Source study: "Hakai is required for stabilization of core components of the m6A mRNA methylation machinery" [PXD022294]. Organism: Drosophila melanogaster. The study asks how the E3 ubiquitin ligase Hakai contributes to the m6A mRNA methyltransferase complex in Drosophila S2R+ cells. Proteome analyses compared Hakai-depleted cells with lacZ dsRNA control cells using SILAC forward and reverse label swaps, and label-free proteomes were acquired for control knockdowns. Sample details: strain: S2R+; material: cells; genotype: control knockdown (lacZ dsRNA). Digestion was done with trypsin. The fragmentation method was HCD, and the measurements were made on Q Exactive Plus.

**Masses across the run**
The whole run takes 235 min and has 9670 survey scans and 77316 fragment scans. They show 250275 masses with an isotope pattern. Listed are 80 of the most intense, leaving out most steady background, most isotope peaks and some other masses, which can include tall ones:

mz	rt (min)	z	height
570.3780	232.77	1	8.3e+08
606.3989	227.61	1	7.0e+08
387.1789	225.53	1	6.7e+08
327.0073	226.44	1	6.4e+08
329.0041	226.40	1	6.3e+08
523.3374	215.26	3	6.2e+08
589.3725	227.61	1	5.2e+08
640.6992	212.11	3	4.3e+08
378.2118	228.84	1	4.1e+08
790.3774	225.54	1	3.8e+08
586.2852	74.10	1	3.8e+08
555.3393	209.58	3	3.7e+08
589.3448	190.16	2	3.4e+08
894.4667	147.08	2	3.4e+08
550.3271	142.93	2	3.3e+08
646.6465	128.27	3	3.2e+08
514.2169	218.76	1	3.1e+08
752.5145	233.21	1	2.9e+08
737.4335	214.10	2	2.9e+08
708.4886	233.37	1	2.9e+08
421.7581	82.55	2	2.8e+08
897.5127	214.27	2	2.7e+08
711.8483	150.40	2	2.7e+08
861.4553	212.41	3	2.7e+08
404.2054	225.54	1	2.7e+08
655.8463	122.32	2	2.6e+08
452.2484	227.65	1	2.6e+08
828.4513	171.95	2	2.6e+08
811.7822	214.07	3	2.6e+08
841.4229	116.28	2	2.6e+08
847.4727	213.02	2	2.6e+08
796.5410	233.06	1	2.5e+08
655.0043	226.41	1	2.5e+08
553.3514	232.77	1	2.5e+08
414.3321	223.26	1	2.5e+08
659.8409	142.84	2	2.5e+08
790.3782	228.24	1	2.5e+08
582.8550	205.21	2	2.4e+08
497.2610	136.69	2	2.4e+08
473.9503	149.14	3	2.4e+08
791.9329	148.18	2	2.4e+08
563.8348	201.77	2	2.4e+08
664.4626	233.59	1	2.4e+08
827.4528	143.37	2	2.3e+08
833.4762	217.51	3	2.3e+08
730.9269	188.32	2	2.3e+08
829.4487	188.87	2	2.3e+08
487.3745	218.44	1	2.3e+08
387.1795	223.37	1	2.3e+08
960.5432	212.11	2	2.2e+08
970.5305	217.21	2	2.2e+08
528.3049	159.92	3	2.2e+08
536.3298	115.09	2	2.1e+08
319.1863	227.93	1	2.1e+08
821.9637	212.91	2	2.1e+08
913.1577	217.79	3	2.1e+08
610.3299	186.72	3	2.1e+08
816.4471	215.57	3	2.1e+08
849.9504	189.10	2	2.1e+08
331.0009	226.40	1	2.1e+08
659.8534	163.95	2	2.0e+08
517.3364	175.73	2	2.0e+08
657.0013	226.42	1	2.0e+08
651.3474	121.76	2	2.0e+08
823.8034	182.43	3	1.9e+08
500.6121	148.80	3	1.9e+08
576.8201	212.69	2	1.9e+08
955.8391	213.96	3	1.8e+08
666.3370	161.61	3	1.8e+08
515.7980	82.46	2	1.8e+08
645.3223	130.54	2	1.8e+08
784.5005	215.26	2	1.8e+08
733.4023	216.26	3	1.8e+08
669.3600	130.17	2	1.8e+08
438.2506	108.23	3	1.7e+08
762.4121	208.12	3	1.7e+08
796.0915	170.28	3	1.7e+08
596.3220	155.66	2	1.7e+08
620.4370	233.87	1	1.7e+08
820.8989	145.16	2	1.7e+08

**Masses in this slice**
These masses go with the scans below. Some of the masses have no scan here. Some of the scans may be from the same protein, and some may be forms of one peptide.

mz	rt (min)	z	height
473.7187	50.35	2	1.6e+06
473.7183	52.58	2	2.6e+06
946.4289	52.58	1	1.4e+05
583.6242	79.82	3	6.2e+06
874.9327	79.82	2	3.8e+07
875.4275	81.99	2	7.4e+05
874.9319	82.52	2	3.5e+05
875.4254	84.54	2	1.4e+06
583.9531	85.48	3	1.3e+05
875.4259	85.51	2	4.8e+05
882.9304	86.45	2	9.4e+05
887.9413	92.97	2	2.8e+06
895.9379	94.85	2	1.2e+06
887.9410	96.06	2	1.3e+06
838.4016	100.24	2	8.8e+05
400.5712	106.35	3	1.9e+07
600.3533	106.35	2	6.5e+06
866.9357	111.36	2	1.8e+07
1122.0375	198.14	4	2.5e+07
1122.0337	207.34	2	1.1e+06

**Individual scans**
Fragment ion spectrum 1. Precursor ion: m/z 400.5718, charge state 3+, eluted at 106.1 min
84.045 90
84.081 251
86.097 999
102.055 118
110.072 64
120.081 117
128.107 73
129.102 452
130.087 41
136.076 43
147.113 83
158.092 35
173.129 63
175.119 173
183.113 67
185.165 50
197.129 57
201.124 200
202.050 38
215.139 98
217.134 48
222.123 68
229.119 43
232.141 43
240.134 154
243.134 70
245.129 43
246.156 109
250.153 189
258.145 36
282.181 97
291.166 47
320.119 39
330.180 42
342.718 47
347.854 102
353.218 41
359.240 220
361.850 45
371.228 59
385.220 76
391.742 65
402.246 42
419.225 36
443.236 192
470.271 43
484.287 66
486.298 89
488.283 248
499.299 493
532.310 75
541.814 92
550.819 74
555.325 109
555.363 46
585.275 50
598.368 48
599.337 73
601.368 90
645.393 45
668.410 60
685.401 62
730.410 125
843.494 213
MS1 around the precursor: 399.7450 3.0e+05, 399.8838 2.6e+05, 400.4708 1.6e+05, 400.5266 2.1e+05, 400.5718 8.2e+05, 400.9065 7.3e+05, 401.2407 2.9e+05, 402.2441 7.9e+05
Fragment matches: 175.119 = y1 +R | 246.156 = y2 +A | 359.240 = y3 +L | 488.283 = y4 +E | 601.368 = y5 +I | 730.410 = y6 +E | 843.494 = y7 +L | 486.298 = y8²⁺ +K | 550.819 = y9²⁺ +E | 229.119 = b2 +VE | 599.337 = b5 +KLE | 158.092 = y1-NH3 | 470.271 = y4-H2O | 541.814 = y9-H2O²⁺ | 291.166 = b5-H2O²⁺ | 201.124 = a2 | 215.139 = int. LE-CO | 240.134 = int. EK-H2O | 243.134 = int. LE | 258.145 = int. EK | 353.218 = int. EKL-H2O | 371.228 = int. EKL | 84.045 = E-H2O immonium | 84.081 = K-NH3 immonium | 86.097 = L/I immonium | 102.055 = E immonium
ID: VEKLEIELAR [99%]
Source protein: Kinesin heavy chain (Khc, P17210)

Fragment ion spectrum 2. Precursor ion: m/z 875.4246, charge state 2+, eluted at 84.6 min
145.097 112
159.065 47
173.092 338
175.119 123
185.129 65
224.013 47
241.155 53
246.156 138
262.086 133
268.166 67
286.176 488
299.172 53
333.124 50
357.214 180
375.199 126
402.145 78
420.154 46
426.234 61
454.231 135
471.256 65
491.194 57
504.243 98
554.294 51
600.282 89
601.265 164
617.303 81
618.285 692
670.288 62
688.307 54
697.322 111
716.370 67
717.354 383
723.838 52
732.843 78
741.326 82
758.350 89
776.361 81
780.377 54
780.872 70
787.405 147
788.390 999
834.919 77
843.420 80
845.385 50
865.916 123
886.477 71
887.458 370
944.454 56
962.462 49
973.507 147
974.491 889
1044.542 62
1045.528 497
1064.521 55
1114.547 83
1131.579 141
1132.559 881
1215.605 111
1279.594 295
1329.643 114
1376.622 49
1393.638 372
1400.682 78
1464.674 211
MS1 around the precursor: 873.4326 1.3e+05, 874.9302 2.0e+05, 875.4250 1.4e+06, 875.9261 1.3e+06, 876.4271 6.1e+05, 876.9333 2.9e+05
Fragment matches: 175.119 = y1 +R | 246.156 = y2 +A | 375.199 = y3 +Q[+0.9840] | 504.243 = y4 +E | 717.354 = y6 +VN | 788.390 = y7 +A | 887.458 = y8 +V | 974.491 = y9 +S | 1045.528 = y10 +A | 1279.594 = y12 +M[+15.9949]S | 1393.638 = y13 +N | 697.322 = y13²⁺ | 1464.674 = y14 +A | 732.843 = y14²⁺ | 173.092 = b2 +TA | 286.176 = b3 +L | 357.214 = b4 +A | 471.256 = b5 +N | 776.361 = b8 +M[+15.9949]SA | 962.462 = b10 +SV | 1132.559 = b12 +AV | 1215.605 = y12-CH4SO | 1329.643 = y13-CH4SO | 1376.622 = y13-NH3 | 1400.682 = y14-CH4SO | 723.838 = y14-H2O²⁺ | 780.377 = y15-H2O²⁺ | 780.872 = y15-NH3²⁺ | 268.166 = b3-H2O | 454.231 = b5-NH3 | 554.294 = b6-CH4SO | 600.282 = b6-H2O | 601.265 = b6-NH3 | 758.350 = b8-H2O | 845.385 = b9-H2O | 944.454 = b10-H2O | 1114.547 = b12-H2O | 145.097 = a2 | 185.129 = int. AL | 262.086 = int. NM[+15.9949] | 299.172 = int. LAN | 333.124 = int. ANM[+15.9949] | 420.154 = int. ANM[+15.9949]S
ID: TALANM[+15.9949]SASVAVNEQ[+0.9840]AR [99%]
Source protein: Kinesin heavy chain (Khc, P17210)

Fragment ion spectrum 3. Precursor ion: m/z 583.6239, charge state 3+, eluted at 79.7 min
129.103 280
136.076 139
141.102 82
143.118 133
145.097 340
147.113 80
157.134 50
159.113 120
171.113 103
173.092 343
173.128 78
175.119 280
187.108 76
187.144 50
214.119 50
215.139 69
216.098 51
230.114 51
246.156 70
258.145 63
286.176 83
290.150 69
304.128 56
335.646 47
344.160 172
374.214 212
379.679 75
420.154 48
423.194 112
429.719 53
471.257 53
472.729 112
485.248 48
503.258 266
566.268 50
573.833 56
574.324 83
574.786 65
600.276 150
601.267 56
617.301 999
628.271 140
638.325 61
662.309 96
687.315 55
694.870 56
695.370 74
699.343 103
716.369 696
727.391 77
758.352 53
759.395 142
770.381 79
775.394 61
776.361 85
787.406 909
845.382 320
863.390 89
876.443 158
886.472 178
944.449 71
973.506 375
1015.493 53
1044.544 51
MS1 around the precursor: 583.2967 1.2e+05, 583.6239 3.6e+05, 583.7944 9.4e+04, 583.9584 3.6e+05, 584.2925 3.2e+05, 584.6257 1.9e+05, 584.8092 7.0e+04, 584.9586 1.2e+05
Relative to scan 2, this peptide measures about 0.98 Da lighter. The peaks in common include scan 2's b2, b3, b5, b8, y1 and y2. Shifted by that mass: scan 2's y3 to 374.214, y4 to 503.258, y6 to 716.369, y7 to 787.406, y8 to 886.472.
Fragment matches: 175.119 = y1 +R | 246.156 = y2 +A | 374.214 = y3 +Q | 503.258 = y4 +E | 617.301 = y5 +N | 716.369 = y6 +V | 787.406 = y7 +A | 886.472 = y8 +V | 973.506 = y9 +S | 1044.544 = y10 +A | 173.092 = b2 +TA | 286.176 = b3 +L | 471.257 = b5 +AN | 776.361 = b8 +M[+15.9949]SA | 863.390 = b9 +S | 485.248 = y4-H2O | 699.343 = y6-NH3 | 770.381 = y7-NH3 | 600.276 = b6-H2O | 601.267 = b6-NH3 | 687.315 = b7-H2O | 758.352 = b8-H2O | 845.382 = b9-H2O | 944.449 = b10-H2O | 1015.493 = b11-H2O | 145.097 = a2 | 143.118 = int. VA-CO | 159.113 = int. SV-CO | 171.113 = int. VA | 187.108 = int. SV | 214.119 = int. VN | 258.145 = int. ASV | 420.154 = int. ANM[+15.9949]S
ID: TALANM[+15.9949]SASVAVNEQAR [99%]
Source protein: Kinesin heavy chain (Khc, P17210)

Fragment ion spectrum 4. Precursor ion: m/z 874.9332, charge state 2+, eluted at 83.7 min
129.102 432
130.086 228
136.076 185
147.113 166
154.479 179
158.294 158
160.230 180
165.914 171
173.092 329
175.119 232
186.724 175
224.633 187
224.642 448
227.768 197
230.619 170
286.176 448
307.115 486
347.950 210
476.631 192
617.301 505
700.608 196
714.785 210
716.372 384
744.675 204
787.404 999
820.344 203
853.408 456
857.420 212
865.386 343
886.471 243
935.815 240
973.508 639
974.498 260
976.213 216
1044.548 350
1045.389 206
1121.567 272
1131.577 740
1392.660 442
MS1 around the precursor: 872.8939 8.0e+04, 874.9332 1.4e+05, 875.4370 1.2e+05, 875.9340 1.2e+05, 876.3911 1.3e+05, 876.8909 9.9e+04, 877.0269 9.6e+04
Same neutral mass as scan 3, in a different charge state, but 4 min later. The peaks in common include that scan's b3, y1, y5, y6, y7, y8, y9 and y10.
Fragment matches: 175.119 = y1 +R | 617.301 = y5 | 716.372 = y6 +V | 787.404 = y7 +A | 886.471 = y8 +V | 973.508 = y9 +S | 1044.548 = y10 +A | 1131.577 = y11 +S | 1392.660 = y13 +NM[+15.9949] | 173.092 = b2 +TA | 286.176 = b3 +L
ID: TALANM[+15.9949]SASVAVNEQAR [99%]
Source protein: Kinesin heavy chain (Khc, P17210)

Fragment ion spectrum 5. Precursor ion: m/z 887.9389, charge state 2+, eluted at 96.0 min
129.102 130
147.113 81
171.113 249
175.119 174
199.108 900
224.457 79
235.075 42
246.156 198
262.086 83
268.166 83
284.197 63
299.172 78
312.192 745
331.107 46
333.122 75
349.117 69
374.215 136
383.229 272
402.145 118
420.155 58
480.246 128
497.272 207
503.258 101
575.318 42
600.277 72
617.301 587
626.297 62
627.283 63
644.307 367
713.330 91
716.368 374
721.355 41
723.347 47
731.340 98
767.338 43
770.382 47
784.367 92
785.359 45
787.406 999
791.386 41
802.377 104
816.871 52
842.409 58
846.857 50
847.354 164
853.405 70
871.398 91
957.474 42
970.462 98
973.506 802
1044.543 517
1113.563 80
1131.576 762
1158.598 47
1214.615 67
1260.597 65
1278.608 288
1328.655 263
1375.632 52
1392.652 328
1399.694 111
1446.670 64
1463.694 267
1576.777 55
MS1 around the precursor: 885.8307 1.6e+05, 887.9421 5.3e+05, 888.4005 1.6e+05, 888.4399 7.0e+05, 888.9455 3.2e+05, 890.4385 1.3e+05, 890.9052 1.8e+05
Compared with scan 4, the neutral mass is about 26.01 Da heavier. The peaks in common include that scan's y1, y5, y6, y7, y9, y10, y11 and y13. Shifted by that mass: that scan's b2 to 199.108, b3 to 312.192.
Fragment matches: 175.119 = y1 +R | 246.156 = y2 +A | 374.215 = y3 +Q | 503.258 = y4 +E | 617.301 = y5 +N | 716.368 = y6 +V | 787.406 = y7 +A | 973.506 = y9 +SV | 1044.543 = y10 +A | 1131.576 = y11 +S | 1278.608 = y12 +M[+15.9949] | 1392.652 = y13 +N | 1463.694 = y14 +A | 1576.777 = y15 +L | 199.108 = b2 +[+26.0157]-TA | 312.192 = b3 +L | 383.229 = b4 +A | 497.272 = b5 +N | 644.307 = b6 +M[+15.9949] | 731.340 = b7 +S | 802.377 = b8 +A | 600.277 = y5-NH3 | 770.382 = y7-NH3 | 1113.563 = y11-H2O | 1214.615 = y12-CH4SO | 1260.597 = y12-H2O | 1328.655 = y13-CH4SO | 1375.632 = y13-NH3 | 1399.694 = y14-CH4SO | 1446.670 = y14-NH3 | 723.347 = y14-H2O²⁺ | 480.246 = b5-NH3 | 626.297 = b6-H2O | 627.283 = b6-NH3 | 713.330 = b7-H2O | 784.367 = b8-H2O | 871.398 = b9-H2O | 970.462 = b10-H2O | 171.113 = a2 | 284.197 = a3 | 235.075 = int. M[+15.9949]S | 262.086 = int. NM[+15.9949] | 299.172 = int. LAN | 331.107 = int. NM[+15.9949]S-H2O | 333.122 = int. ANM[+15.9949] | 349.117 = int. NM[+15.9949]S | 420.155 = int. ANM[+15.9949]S
ID: [+26.0157]-TALANM[+15.9949]SASVAVNEQAR [65%] / anything else [35%]
Source protein: Kinesin heavy chain (Khc, P17210), if the peptide is right

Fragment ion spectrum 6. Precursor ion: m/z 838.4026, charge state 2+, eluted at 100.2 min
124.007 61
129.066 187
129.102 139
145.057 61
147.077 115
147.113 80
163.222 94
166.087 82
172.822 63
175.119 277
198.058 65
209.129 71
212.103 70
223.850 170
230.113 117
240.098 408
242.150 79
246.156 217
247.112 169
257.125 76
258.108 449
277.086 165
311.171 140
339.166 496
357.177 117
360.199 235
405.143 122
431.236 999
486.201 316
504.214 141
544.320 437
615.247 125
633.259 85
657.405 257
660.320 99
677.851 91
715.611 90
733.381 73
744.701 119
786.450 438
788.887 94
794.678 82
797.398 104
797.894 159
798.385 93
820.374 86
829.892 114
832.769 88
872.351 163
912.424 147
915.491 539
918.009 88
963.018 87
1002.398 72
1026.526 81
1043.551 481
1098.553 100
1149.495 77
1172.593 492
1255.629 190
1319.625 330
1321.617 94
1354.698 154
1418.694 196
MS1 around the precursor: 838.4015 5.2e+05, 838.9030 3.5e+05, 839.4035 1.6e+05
Fragment matches: 175.119 = y1 +R | 246.156 = y2 +A | 360.199 = y3 +N | 431.236 = y4 +A | 544.320 = y5 +I | 657.405 = y6 +L | 786.450 = y7 +E | 915.491 = y8 +E | 1043.551 = y9 +Q | 1172.593 = y10 +E | 1319.625 = y11 +M[+15.9949] | 660.320 = y11²⁺ | 1418.694 = y12 +V | 258.108 = b2 +EQ | 357.177 = b3 +V | 504.214 = b4 +M[+15.9949] | 633.259 = b5 +E | 1026.526 = y9-NH3 | 1255.629 = y11-CH4SO | 1354.698 = y12-CH4SO | 240.098 = b2-H2O | 339.166 = b3-H2O | 486.201 = b4-H2O | 615.247 = b5-H2O | 872.351 = b7-H2O | 230.113 = a2 | 829.892 = precursor-NH3²⁺ | 247.112 = int. VM[+15.9949] | 257.125 = int. ANA | 277.086 = int. M[+15.9949]E | 405.143 = int. M[+15.9949]EQ
ID: EQVM[+15.9949]EQEELIANAR [99%]
Source protein: Kinesin heavy chain (Khc, P17210)

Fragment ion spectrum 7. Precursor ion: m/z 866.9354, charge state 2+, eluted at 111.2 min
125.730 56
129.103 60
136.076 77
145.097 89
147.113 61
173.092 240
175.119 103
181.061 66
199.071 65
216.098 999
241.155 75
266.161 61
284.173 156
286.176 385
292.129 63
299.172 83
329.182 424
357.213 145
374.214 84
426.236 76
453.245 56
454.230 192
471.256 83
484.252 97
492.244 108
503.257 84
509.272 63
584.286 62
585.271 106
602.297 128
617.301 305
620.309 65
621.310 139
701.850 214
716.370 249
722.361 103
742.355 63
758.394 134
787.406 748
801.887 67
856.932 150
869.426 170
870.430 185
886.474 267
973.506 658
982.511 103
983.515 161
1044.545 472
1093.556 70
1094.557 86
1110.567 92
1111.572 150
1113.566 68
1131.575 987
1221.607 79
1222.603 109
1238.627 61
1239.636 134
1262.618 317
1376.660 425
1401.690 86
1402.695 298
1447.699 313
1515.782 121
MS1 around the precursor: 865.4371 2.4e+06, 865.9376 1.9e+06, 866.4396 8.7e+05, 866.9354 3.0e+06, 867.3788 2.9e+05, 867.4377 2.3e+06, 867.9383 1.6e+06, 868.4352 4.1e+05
Against scan 3, this peptide measures about 15.99 Da lighter. The peaks in common include scan 3's y3, y4, y5, y6, y7, y8, y9 and y10.
Fragment matches: 175.119 = y1 +R | 374.214 = y3 +QA | 503.257 = y4 +E | 617.301 = y5 +N | 716.370 = y6 +V | 787.406 = y7 +A | 886.474 = y8 +V | 973.506 = y9 +S | 1044.545 = y10 +A | 1131.575 = y11 +S | 1262.618 = y12 +M | 1376.660 = y13 +N | 1447.699 = y14 +A | 173.092 = b2 +TA | 286.176 = b3 +L | 357.213 = b4 +A | 471.256 = b5 +N | 602.297 = b6 +M | 1113.566 = y11-H2O | 453.245 = b5-H2O | 454.230 = b5-NH3 | 584.286 = b6-H2O | 585.271 = b6-NH3 | 742.355 = b8-H2O | 145.097 = a2 | 299.172 = int. LAN | 329.182 = int. ASVA
ID: TALANMSASVAVNEQAR [99%]
Source protein: Kinesin heavy chain (Khc, P17210)

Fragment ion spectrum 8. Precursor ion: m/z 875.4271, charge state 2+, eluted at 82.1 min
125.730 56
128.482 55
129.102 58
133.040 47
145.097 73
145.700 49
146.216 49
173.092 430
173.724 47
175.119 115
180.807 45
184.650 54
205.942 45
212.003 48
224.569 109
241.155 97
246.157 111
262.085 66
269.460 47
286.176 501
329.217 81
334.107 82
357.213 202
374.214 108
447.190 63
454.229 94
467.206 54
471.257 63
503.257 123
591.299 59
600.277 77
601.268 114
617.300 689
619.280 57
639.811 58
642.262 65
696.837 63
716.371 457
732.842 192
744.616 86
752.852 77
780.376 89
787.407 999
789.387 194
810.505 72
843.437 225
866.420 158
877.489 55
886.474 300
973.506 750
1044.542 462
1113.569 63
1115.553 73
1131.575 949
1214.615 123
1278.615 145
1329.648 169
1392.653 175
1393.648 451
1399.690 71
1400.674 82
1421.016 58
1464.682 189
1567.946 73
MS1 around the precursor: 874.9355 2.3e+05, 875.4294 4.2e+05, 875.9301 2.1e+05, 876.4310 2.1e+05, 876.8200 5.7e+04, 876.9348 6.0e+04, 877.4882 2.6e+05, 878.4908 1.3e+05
The same precursor as scan 2, but 2 min earlier. A modification may sit on another residue here, which would move the fragments between the two sites. The peaks in common include that scan's b2, b3, b4, y1, y2, y13, y14 and y14²⁺.
Fragment matches: 175.119 = y1 +R | 246.157 = y2 +A | 374.214 = y3 +Q | 503.257 = y4 +E | 617.300 = y5 +N | 716.371 = y6 +V | 787.407 = y7 +A | 886.474 = y8 +V | 973.506 = y9 +S | 1044.542 = y10 +A | 1131.575 = y11 +S | 1278.615 = y12 +M[+15.9949] | 639.811 = y12²⁺ | 1393.648 = y13 +N[+0.9840] | 1464.682 = y14 +A | 732.842 = y14²⁺ | 789.387 = y15²⁺ +L | 173.092 = b2 +TA | 286.176 = b3 +L | 357.213 = b4 +A | 619.280 = b6 +N[+0.9840]M[+15.9949] | 600.277 = y5-NH3 | 1113.569 = y11-H2O | 1214.615 = y12-CH4SO | 1329.648 = y13-CH4SO | 1400.674 = y14-CH4SO | 780.376 = y15-H2O²⁺ | 454.229 = b5-H2O | 601.268 = b6-H2O | 145.097 = a2 | 329.217 = a4 | 866.420 = precursor-H2O²⁺ | 334.107 = int. AN[+0.9840]M[+15.9949] | 447.190 = int. LAN[+0.9840]M[+15.9949]
ID: TALAN[+0.9840]M[+15.9949]SASVAVNEQAR [98%]
Source protein: Kinesin heavy chain (Khc, P17210)

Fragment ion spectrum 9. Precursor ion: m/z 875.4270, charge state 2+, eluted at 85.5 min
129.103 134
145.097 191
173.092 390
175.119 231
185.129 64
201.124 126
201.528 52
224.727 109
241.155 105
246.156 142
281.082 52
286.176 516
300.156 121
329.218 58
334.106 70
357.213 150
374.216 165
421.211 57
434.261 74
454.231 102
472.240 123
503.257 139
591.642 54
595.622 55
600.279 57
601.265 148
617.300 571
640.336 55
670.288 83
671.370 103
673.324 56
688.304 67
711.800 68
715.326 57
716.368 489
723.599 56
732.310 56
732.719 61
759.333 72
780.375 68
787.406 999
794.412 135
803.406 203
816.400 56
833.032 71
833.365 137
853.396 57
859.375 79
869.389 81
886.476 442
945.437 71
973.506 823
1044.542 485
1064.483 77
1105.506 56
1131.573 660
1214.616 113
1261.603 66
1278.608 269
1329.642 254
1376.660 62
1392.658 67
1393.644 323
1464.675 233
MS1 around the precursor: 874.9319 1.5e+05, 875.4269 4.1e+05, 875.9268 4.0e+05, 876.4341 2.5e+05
The same precursor as scan 8, but 3 min later. The peaks in common include that scan's y7, y8, y9, y10, y11, y12, y13 and y14.
Fragment matches: 175.119 = y1 +R | 246.156 = y2 +A | 374.216 = y3 +Q | 503.257 = y4 +E | 617.300 = y5 +N | 716.368 = y6 +V | 787.406 = y7 +A | 886.476 = y8 +V | 973.506 = y9 +S | 1044.542 = y10 +A | 1131.573 = y11 +S | 1278.608 = y12 +M[+15.9949] | 1393.644 = y13 +N[+0.9840] | 1464.675 = y14 +A | 173.092 = b2 +TA | 286.176 = b3 +L | 357.213 = b4 +A | 472.240 = b5 +N[+0.9840] | 600.279 = y5-NH3 | 1214.616 = y12-CH4SO | 1329.642 = y13-CH4SO | 780.375 = y15-H2O²⁺ | 454.231 = b5-H2O | 601.265 = b6-H2O | 688.304 = b7-H2O | 759.333 = b8-H2O | 945.437 = b10-H2O | 145.097 = a2 | 329.218 = a4 | 185.129 = int. AL | 300.156 = int. LAN[+0.9840] | 334.106 = int. AN[+0.9840]M[+15.9949]
ID: TALAN[+0.9840]M[+15.9949]SASVAVNEQAR [99%]
Source protein: Kinesin heavy chain (Khc, P17210)

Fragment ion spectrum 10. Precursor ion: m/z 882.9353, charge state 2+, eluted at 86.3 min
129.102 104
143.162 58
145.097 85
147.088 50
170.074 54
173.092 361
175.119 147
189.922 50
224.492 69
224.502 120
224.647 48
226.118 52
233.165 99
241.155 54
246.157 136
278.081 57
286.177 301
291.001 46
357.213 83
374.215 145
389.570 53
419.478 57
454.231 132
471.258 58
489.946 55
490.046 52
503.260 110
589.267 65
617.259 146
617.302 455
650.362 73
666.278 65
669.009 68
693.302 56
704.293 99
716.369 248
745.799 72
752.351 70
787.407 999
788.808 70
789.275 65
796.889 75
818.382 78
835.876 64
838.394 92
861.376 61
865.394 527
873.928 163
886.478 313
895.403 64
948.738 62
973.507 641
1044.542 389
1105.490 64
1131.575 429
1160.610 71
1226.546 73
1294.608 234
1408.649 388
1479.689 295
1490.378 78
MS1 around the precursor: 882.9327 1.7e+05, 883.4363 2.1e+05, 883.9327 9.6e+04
Against scan 7, the neutral mass is about 32.00 Da heavier. The peaks in common include scan 7's y4, y5, y6, y7, y8, y9, y10 and y11. Moved by the same mass: that scan's y12 to 1294.608, y13 to 1408.649, y14 to 1479.689.
Fragment matches: 175.119 = y1 +R | 246.157 = y2 +A | 374.215 = y3 +Q | 503.260 = y4 +E | 617.302 = y5 +N | 716.369 = y6 +V | 787.407 = y7 +A | 886.478 = y8 +V | 973.507 = y9 +S | 1044.542 = y10 +A | 1131.575 = y11 +S | 1294.608 = y12 +M[+31.9898] | 1408.649 = y13 +N | 1479.689 = y14 +A | 796.889 = y15²⁺ +L | 173.092 = b2 +TA | 286.177 = b3 +L | 357.213 = b4 +A | 471.258 = b5 +N | 454.231 = b5-NH3 | 617.259 = b6-NH3 | 704.293 = b7-NH3 | 861.376 = b9-H2O | 145.097 = a2 | 873.928 = precursor-H2O²⁺ | 278.081 = int. NM[+31.9898]
ID: TALANM[+31.9898]SASVAVNEQAR [90%]
Source protein: Kinesin heavy chain (Khc, P17210)

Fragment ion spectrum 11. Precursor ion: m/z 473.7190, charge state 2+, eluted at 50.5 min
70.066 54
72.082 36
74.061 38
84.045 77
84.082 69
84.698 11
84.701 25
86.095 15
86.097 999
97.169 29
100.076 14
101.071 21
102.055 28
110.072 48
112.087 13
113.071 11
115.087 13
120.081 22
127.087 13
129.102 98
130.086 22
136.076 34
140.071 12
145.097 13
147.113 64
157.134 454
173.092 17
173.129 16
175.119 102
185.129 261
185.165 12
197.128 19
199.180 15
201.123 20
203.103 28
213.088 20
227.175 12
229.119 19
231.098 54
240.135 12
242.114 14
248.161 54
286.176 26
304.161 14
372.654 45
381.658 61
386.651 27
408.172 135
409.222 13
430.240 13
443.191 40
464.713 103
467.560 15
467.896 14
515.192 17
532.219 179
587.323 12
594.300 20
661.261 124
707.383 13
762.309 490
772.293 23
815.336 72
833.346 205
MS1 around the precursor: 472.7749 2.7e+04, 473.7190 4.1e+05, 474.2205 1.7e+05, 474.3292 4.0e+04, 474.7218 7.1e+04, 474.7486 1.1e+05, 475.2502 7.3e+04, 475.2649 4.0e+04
Fragment matches: 175.119 = y1 +R | 304.161 = y2 +E | 532.219 = y3 +C[+125.0477] | 661.261 = y4 +E | 762.309 = y5 +T | 381.658 = y5²⁺ | 833.346 = y6 +A | 185.129 = b2 +LA | 286.176 = b3 +T | 515.192 = y3-NH3 | 372.654 = y5-H2O²⁺ | 815.336 = y6-H2O | 408.172 = y6-H2O²⁺ | 157.134 = a2 | 464.713 = precursor-H2O²⁺ | 145.097 = int. AT-CO | 173.092 = int. AT | 203.103 = int. TE-CO | 213.088 = int. TE-H2O | 231.098 = int. TE | 74.061 = T immonium | 84.045 = E-H2O immonium | 86.097 = L/I immonium | 102.055 = E immonium | 112.087 = R-NH3 immonium
ID: LATEC[+125.0477]ER [99%]
Source protein: Kinesin heavy chain (Khc, P17210)

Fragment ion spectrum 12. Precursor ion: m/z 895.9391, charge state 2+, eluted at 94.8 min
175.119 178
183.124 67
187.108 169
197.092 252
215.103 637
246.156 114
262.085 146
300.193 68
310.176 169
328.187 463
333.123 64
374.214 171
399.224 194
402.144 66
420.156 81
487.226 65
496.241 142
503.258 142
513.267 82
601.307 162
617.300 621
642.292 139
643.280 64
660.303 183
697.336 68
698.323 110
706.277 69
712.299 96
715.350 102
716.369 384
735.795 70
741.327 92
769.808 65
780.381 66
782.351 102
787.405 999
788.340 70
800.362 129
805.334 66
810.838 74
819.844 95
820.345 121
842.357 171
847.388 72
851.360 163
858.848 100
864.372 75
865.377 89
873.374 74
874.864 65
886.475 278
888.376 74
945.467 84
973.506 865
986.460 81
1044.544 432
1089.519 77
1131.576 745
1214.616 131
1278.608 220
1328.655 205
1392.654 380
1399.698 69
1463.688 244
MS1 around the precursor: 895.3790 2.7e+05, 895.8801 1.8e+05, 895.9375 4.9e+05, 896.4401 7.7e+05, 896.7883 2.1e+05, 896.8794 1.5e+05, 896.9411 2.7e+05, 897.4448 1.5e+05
Relative to scan 4, this peptide measures about 42.01 Da heavier. Shared peaks include that scan's y5, y6, y7, y8, y9, y10, y11 and y13. Shifted by that mass: that scan's b2 to 215.103, b3 to 328.187.
Fragment matches: 175.119 = y1 +R | 246.156 = y2 +A | 374.214 = y3 +Q | 503.258 = y4 +E | 617.300 = y5 +N | 716.369 = y6 +V | 787.405 = y7 +A | 886.475 = y8 +V | 973.506 = y9 +S | 1044.544 = y10 +A | 1131.576 = y11 +S | 1278.608 = y12 +M[+15.9949] | 1392.654 = y13 +N | 1463.688 = y14 +A | 215.103 = b2 +[+42.0106]-TA | 328.187 = b3 +L | 399.224 = b4 +A | 513.267 = b5 +N | 660.303 = b6 +M[+15.9949] | 1214.616 = y12-CH4SO | 1328.655 = y13-CH4SO | 1399.698 = y14-CH4SO | 780.381 = y15-NH3²⁺ | 197.092 = b2-H2O | 310.176 = b3-H2O | 496.241 = b5-NH3 | 642.292 = b6-H2O | 643.280 = b6-NH3 | 800.362 = b8-H2O | 888.376 = b9-NH3 | 986.460 = b10-H2O | 187.108 = a2 | 300.193 = a3 | 262.085 = int. NM[+15.9949] | 333.123 = int. ANM[+15.9949] | 420.156 = int. ANM[+15.9949]S
ID: [+42.0106]-TALANM[+15.9949]SASVAVNEQAR [60%] / anything else [40%]
Source protein: Kinesin heavy chain (Khc, P17210), if the peptide is right

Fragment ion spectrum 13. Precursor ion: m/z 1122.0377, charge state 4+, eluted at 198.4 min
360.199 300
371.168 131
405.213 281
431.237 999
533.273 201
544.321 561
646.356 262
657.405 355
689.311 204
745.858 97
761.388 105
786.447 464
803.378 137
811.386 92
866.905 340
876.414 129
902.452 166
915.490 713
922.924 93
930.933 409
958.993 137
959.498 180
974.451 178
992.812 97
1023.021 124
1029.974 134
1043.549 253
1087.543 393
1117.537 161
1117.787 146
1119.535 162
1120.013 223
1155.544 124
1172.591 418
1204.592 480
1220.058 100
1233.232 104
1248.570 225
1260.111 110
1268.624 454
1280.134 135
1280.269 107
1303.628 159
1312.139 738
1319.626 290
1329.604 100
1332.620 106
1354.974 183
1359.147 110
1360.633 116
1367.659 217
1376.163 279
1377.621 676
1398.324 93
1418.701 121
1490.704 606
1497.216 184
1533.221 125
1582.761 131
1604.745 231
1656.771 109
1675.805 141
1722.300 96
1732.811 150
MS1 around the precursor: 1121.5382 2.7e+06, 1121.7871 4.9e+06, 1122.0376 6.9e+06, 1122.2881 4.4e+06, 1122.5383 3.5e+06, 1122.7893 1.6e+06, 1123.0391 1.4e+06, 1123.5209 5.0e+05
Fragment matches: 360.199 = y3 +NAR | 431.237 = y4 +A | 544.321 = y5 +I | 657.405 = y6 +L | 786.447 = y7 +E | 915.490 = y8 +E | 1043.549 = y9 +Q | 1172.591 = y10 +E | 1319.626 = y11 +M[+15.9949] | 1418.701 = y12 +V | 1675.805 = y14 +EQ | 902.452 = y15²⁺ +K | 958.993 = y16²⁺ +L | 1023.021 = y17²⁺ +Q | 1087.543 = y18²⁺ +E | 1204.592 = y20²⁺ +YA | 1268.624 = y21²⁺ +Q | 1312.139 = y22²⁺ +S | 1376.163 = y23²⁺ +Q | 1497.216 = y25²⁺ +NQ | 405.213 = b3 +LYQ | 533.273 = b4 +Q | 646.356 = b5 +L | 761.388 = b6 +D | 876.414 = b7 +D | 1119.535 = b9 +KD | 1248.570 = b10 +E | 1377.621 = b11 +E | 689.311 = b11²⁺ | 1490.704 = b12 +I | 745.858 = b12²⁺ | 1604.745 = b13 +N | 1732.811 = b14 +Q | 866.905 = b14²⁺ | 930.933 = b15²⁺ +Q | 974.451 = b16²⁺ +S | 1120.013 = b18²⁺ +QY | 1220.058 = b20²⁺ +AE | 1533.221 = b25²⁺ | 1582.761 = b26²⁺ +V | 1233.232 = b30³⁺ | 1260.111 = y21-NH3²⁺ | 1280.134 = y22-CH4SO²⁺ | 1303.628 = y22-NH3²⁺ | 1367.659 = y23-NH3²⁺ | 1029.974 = b17-NH3²⁺ | 371.168 = int. NQQ | 959.498 = y16²⁺ 13C
ID: LYQQLDDKDEEINQQSQYAEQLKEQVM[+15.9949]EQEELIANAR via the M+2 peak [99%]
Source protein: Kinesin heavy chain (Khc, P17210)

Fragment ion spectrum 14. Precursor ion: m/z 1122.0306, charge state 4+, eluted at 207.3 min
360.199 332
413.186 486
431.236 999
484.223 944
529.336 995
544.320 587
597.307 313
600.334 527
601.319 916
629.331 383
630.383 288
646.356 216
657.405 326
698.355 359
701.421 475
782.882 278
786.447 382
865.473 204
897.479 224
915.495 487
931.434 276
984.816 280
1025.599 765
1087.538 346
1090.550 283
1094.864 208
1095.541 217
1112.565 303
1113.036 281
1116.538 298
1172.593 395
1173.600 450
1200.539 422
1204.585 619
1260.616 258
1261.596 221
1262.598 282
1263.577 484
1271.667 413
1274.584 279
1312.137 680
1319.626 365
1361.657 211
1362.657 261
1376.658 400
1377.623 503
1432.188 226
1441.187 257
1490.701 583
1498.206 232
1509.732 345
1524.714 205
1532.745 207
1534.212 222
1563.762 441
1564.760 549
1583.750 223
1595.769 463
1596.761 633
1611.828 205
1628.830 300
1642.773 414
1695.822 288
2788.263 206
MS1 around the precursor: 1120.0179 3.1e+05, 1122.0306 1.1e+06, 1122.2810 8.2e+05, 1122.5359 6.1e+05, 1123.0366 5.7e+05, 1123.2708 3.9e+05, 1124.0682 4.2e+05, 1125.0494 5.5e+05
Fragment matches: 360.199 = y3 +NAR | 431.236 = y4 +A | 544.320 = y5 +I | 657.405 = y6 +L | 786.447 = y7 +E | 915.495 = y8 +E | 1172.593 = y10 +EQ | 1319.626 = y11 +M[+15.9949] | 1087.538 = y18²⁺ | 1204.585 = y20²⁺ +YA | 1312.137 = y22²⁺ +SQ | 1376.658 = y23²⁺ +Q[+0.9840] | 646.356 = b5 | 1377.623 = b11 | 1490.701 = b12 +I | 931.434 = b15²⁺ +NQQ[+0.9840] | 897.479 = y8-H2O | 629.331 = b5-NH3 | 1524.714 = b25-H2O²⁺ | 1173.600 = y10 13C
ID: LYQQLDDKDEEINQQ[+0.9840]SQYAEQLKEQVM[+15.9949]EQEELIANAR via the M+1 peak [65%] / LYQQLDDKDEEIN[+0.9840]QQSQYAEQLKEQVM[+15.9949]EQEELIANAR via the M+1 peak [15%] / LYQQLDDKDEEINQ[+0.9840]QSQYAEQLKEQVM[+15.9949]EQEELIANAR via the M+1 peak [5%] / anything else [15%]
Source protein: Kinesin heavy chain (Khc, P17210)

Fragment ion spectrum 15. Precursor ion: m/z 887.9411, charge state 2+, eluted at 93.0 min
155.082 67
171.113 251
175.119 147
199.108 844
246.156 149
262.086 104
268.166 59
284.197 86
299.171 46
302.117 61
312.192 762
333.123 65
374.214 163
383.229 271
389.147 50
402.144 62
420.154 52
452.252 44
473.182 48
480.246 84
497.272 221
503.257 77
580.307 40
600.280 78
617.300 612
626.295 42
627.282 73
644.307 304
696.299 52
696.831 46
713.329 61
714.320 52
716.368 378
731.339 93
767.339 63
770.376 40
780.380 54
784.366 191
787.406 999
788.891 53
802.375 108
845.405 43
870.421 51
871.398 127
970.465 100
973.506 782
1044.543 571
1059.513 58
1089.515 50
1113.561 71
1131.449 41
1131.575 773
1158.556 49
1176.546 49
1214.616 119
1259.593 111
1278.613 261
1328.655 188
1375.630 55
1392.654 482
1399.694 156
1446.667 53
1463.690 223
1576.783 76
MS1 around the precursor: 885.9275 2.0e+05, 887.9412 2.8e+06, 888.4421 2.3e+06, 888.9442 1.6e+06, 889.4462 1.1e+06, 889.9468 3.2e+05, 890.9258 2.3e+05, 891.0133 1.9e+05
Fragment matches: 175.119 = y1 +R | 246.156 = y2 +A | 374.214 = y3 +Q | 503.257 = y4 +E | 617.300 = y5 +N | 716.368 = y6 +V | 787.406 = y7 +A | 973.506 = y9 +SV | 1044.543 = y10 +A | 1131.575 = y11 +S | 1278.613 = y12 +M[+15.9949] | 1392.654 = y13 +N | 696.831 = y13²⁺ | 1463.690 = y14 +A | 1576.783 = y15 +L | 788.891 = y15²⁺ | 199.108 = b2 +[+26.0157]-TA | 312.192 = b3 +L | 383.229 = b4 +A | 497.272 = b5 +N | 644.307 = b6 +M[+15.9949] | 731.339 = b7 +S | 802.375 = b8 +A | 1059.513 = b11 +SVA | 770.376 = y7-NH3 | 1113.561 = y11-H2O | 1214.616 = y12-CH4SO | 1328.655 = y13-CH4SO | 1375.630 = y13-NH3 | 1399.694 = y14-CH4SO | 1446.667 = y14-NH3 | 780.380 = y15-NH3²⁺ | 480.246 = b5-NH3 | 580.307 = b6-CH4SO | 626.295 = b6-H2O | 627.282 = b6-NH3 | 713.329 = b7-H2O | 784.366 = b8-H2O | 871.398 = b9-H2O | 970.465 = b10-H2O | 171.113 = a2 | 284.197 = a3 | 262.086 = int. NM[+15.9949] | 299.171 = int. LAN | 333.123 = int. ANM[+15.9949] | 420.154 = int. ANM[+15.9949]S
ID: [+26.0157]-TALANM[+15.9949]SASVAVNEQAR [35%] / anything else [65%]
Source protein: Kinesin heavy chain (Khc, P17210), if the peptide is right

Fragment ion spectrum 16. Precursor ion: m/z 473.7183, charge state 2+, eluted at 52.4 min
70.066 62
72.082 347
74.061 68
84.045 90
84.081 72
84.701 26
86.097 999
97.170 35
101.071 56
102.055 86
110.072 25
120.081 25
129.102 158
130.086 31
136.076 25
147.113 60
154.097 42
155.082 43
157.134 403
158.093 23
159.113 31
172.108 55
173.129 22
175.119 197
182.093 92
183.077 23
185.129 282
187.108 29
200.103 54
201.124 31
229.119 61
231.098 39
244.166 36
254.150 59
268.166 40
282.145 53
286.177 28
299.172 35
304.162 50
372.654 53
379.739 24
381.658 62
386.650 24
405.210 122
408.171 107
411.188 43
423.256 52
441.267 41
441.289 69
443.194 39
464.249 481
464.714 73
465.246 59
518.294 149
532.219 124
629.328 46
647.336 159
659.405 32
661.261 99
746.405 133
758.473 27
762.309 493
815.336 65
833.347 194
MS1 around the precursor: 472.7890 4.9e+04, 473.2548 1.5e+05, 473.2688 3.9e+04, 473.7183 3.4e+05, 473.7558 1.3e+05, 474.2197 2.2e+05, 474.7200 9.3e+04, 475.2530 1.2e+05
The same precursor as scan 11, but 2 min later. Shared peaks include that scan's b3, y1, y2, y3, y4, y5, y5²⁺ and y6.
Fragment matches: 175.119 = y1 +R | 304.162 = y2 +E | 532.219 = y3 +C[+125.0477] | 661.261 = y4 +E | 762.309 = y5 +T | 381.658 = y5²⁺ | 833.347 = y6 +A | 185.129 = b2 +LA | 286.177 = b3 +T | 158.093 = y1-NH3 | 372.654 = y5-H2O²⁺ | 815.336 = y6-H2O | 408.171 = y6-H2O²⁺ | 268.166 = b3-H2O | 157.134 = a2 | 464.714 = precursor-H2O²⁺ | 231.098 = int. TE | 74.061 = T immonium | 84.045 = E-H2O immonium | 86.097 = L/I immonium | 102.055 = E immonium
ID: LATEC[+125.0477]ER [99%]
Source protein: Kinesin heavy chain (Khc, P17210)

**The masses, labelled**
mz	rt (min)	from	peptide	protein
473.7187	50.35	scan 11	LATEC[+125.0477]ER	Khc
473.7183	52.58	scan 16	LATEC[+125.0477]ER	Khc
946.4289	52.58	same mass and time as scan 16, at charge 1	LATEC[+125.0477]ER	Khc
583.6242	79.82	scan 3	TALANM[+15.9949]SASVAVNEQAR	Khc
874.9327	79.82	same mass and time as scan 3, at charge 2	TALANM[+15.9949]SASVAVNEQAR	Khc
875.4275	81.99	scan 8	TALAN[+0.9840]M[+15.9949]SASVAVNEQAR	Khc
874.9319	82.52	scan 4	TALANM[+15.9949]SASVAVNEQAR	Khc
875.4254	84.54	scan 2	TALANM[+15.9949]SASVAVNEQ[+0.9840]AR	Khc
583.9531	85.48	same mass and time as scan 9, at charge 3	TALAN[+0.9840]M[+15.9949]SASVAVNEQAR	Khc
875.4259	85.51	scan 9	TALAN[+0.9840]M[+15.9949]SASVAVNEQAR	Khc
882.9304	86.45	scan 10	TALANM[+31.9898]SASVAVNEQAR	Khc
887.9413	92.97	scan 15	[+26.0157]-TALANM[+15.9949]SASVAVNEQAR (only a guess)	Khc, if the peptide is right
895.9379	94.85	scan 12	[+42.0106]-TALANM[+15.9949]SASVAVNEQAR (uncertain)	Khc, if the peptide is right
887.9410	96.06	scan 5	[+26.0157]-TALANM[+15.9949]SASVAVNEQAR (uncertain)	Khc, if the peptide is right
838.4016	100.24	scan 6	EQVM[+15.9949]EQEELIANAR	Khc
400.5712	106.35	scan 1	VEKLEIELAR	Khc
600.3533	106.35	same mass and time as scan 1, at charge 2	VEKLEIELAR	Khc
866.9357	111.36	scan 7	TALANMSASVAVNEQAR	Khc
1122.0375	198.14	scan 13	LYQQLDDKDEEINQQSQYAEQLKEQVM[+15.9949]EQEELIANAR via the M+2 peak	Khc
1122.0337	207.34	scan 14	LYQQLDDKDEEINQQ[+0.9840]SQYAEQLKEQVM[+15.9949]EQEELIANAR via the M+1 peak (uncertain)	Khc

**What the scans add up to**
- Scans 1, 2, 3, 4, 6, 7, 8, 9, 10, 11, 13, 14 and 16: 5 peptides of Kinesin heavy chain (Khc, P17210). These scans cover residues 366-375 and 420-480 of its 975 residues. Scans 5, 12 and 15 may belong here too.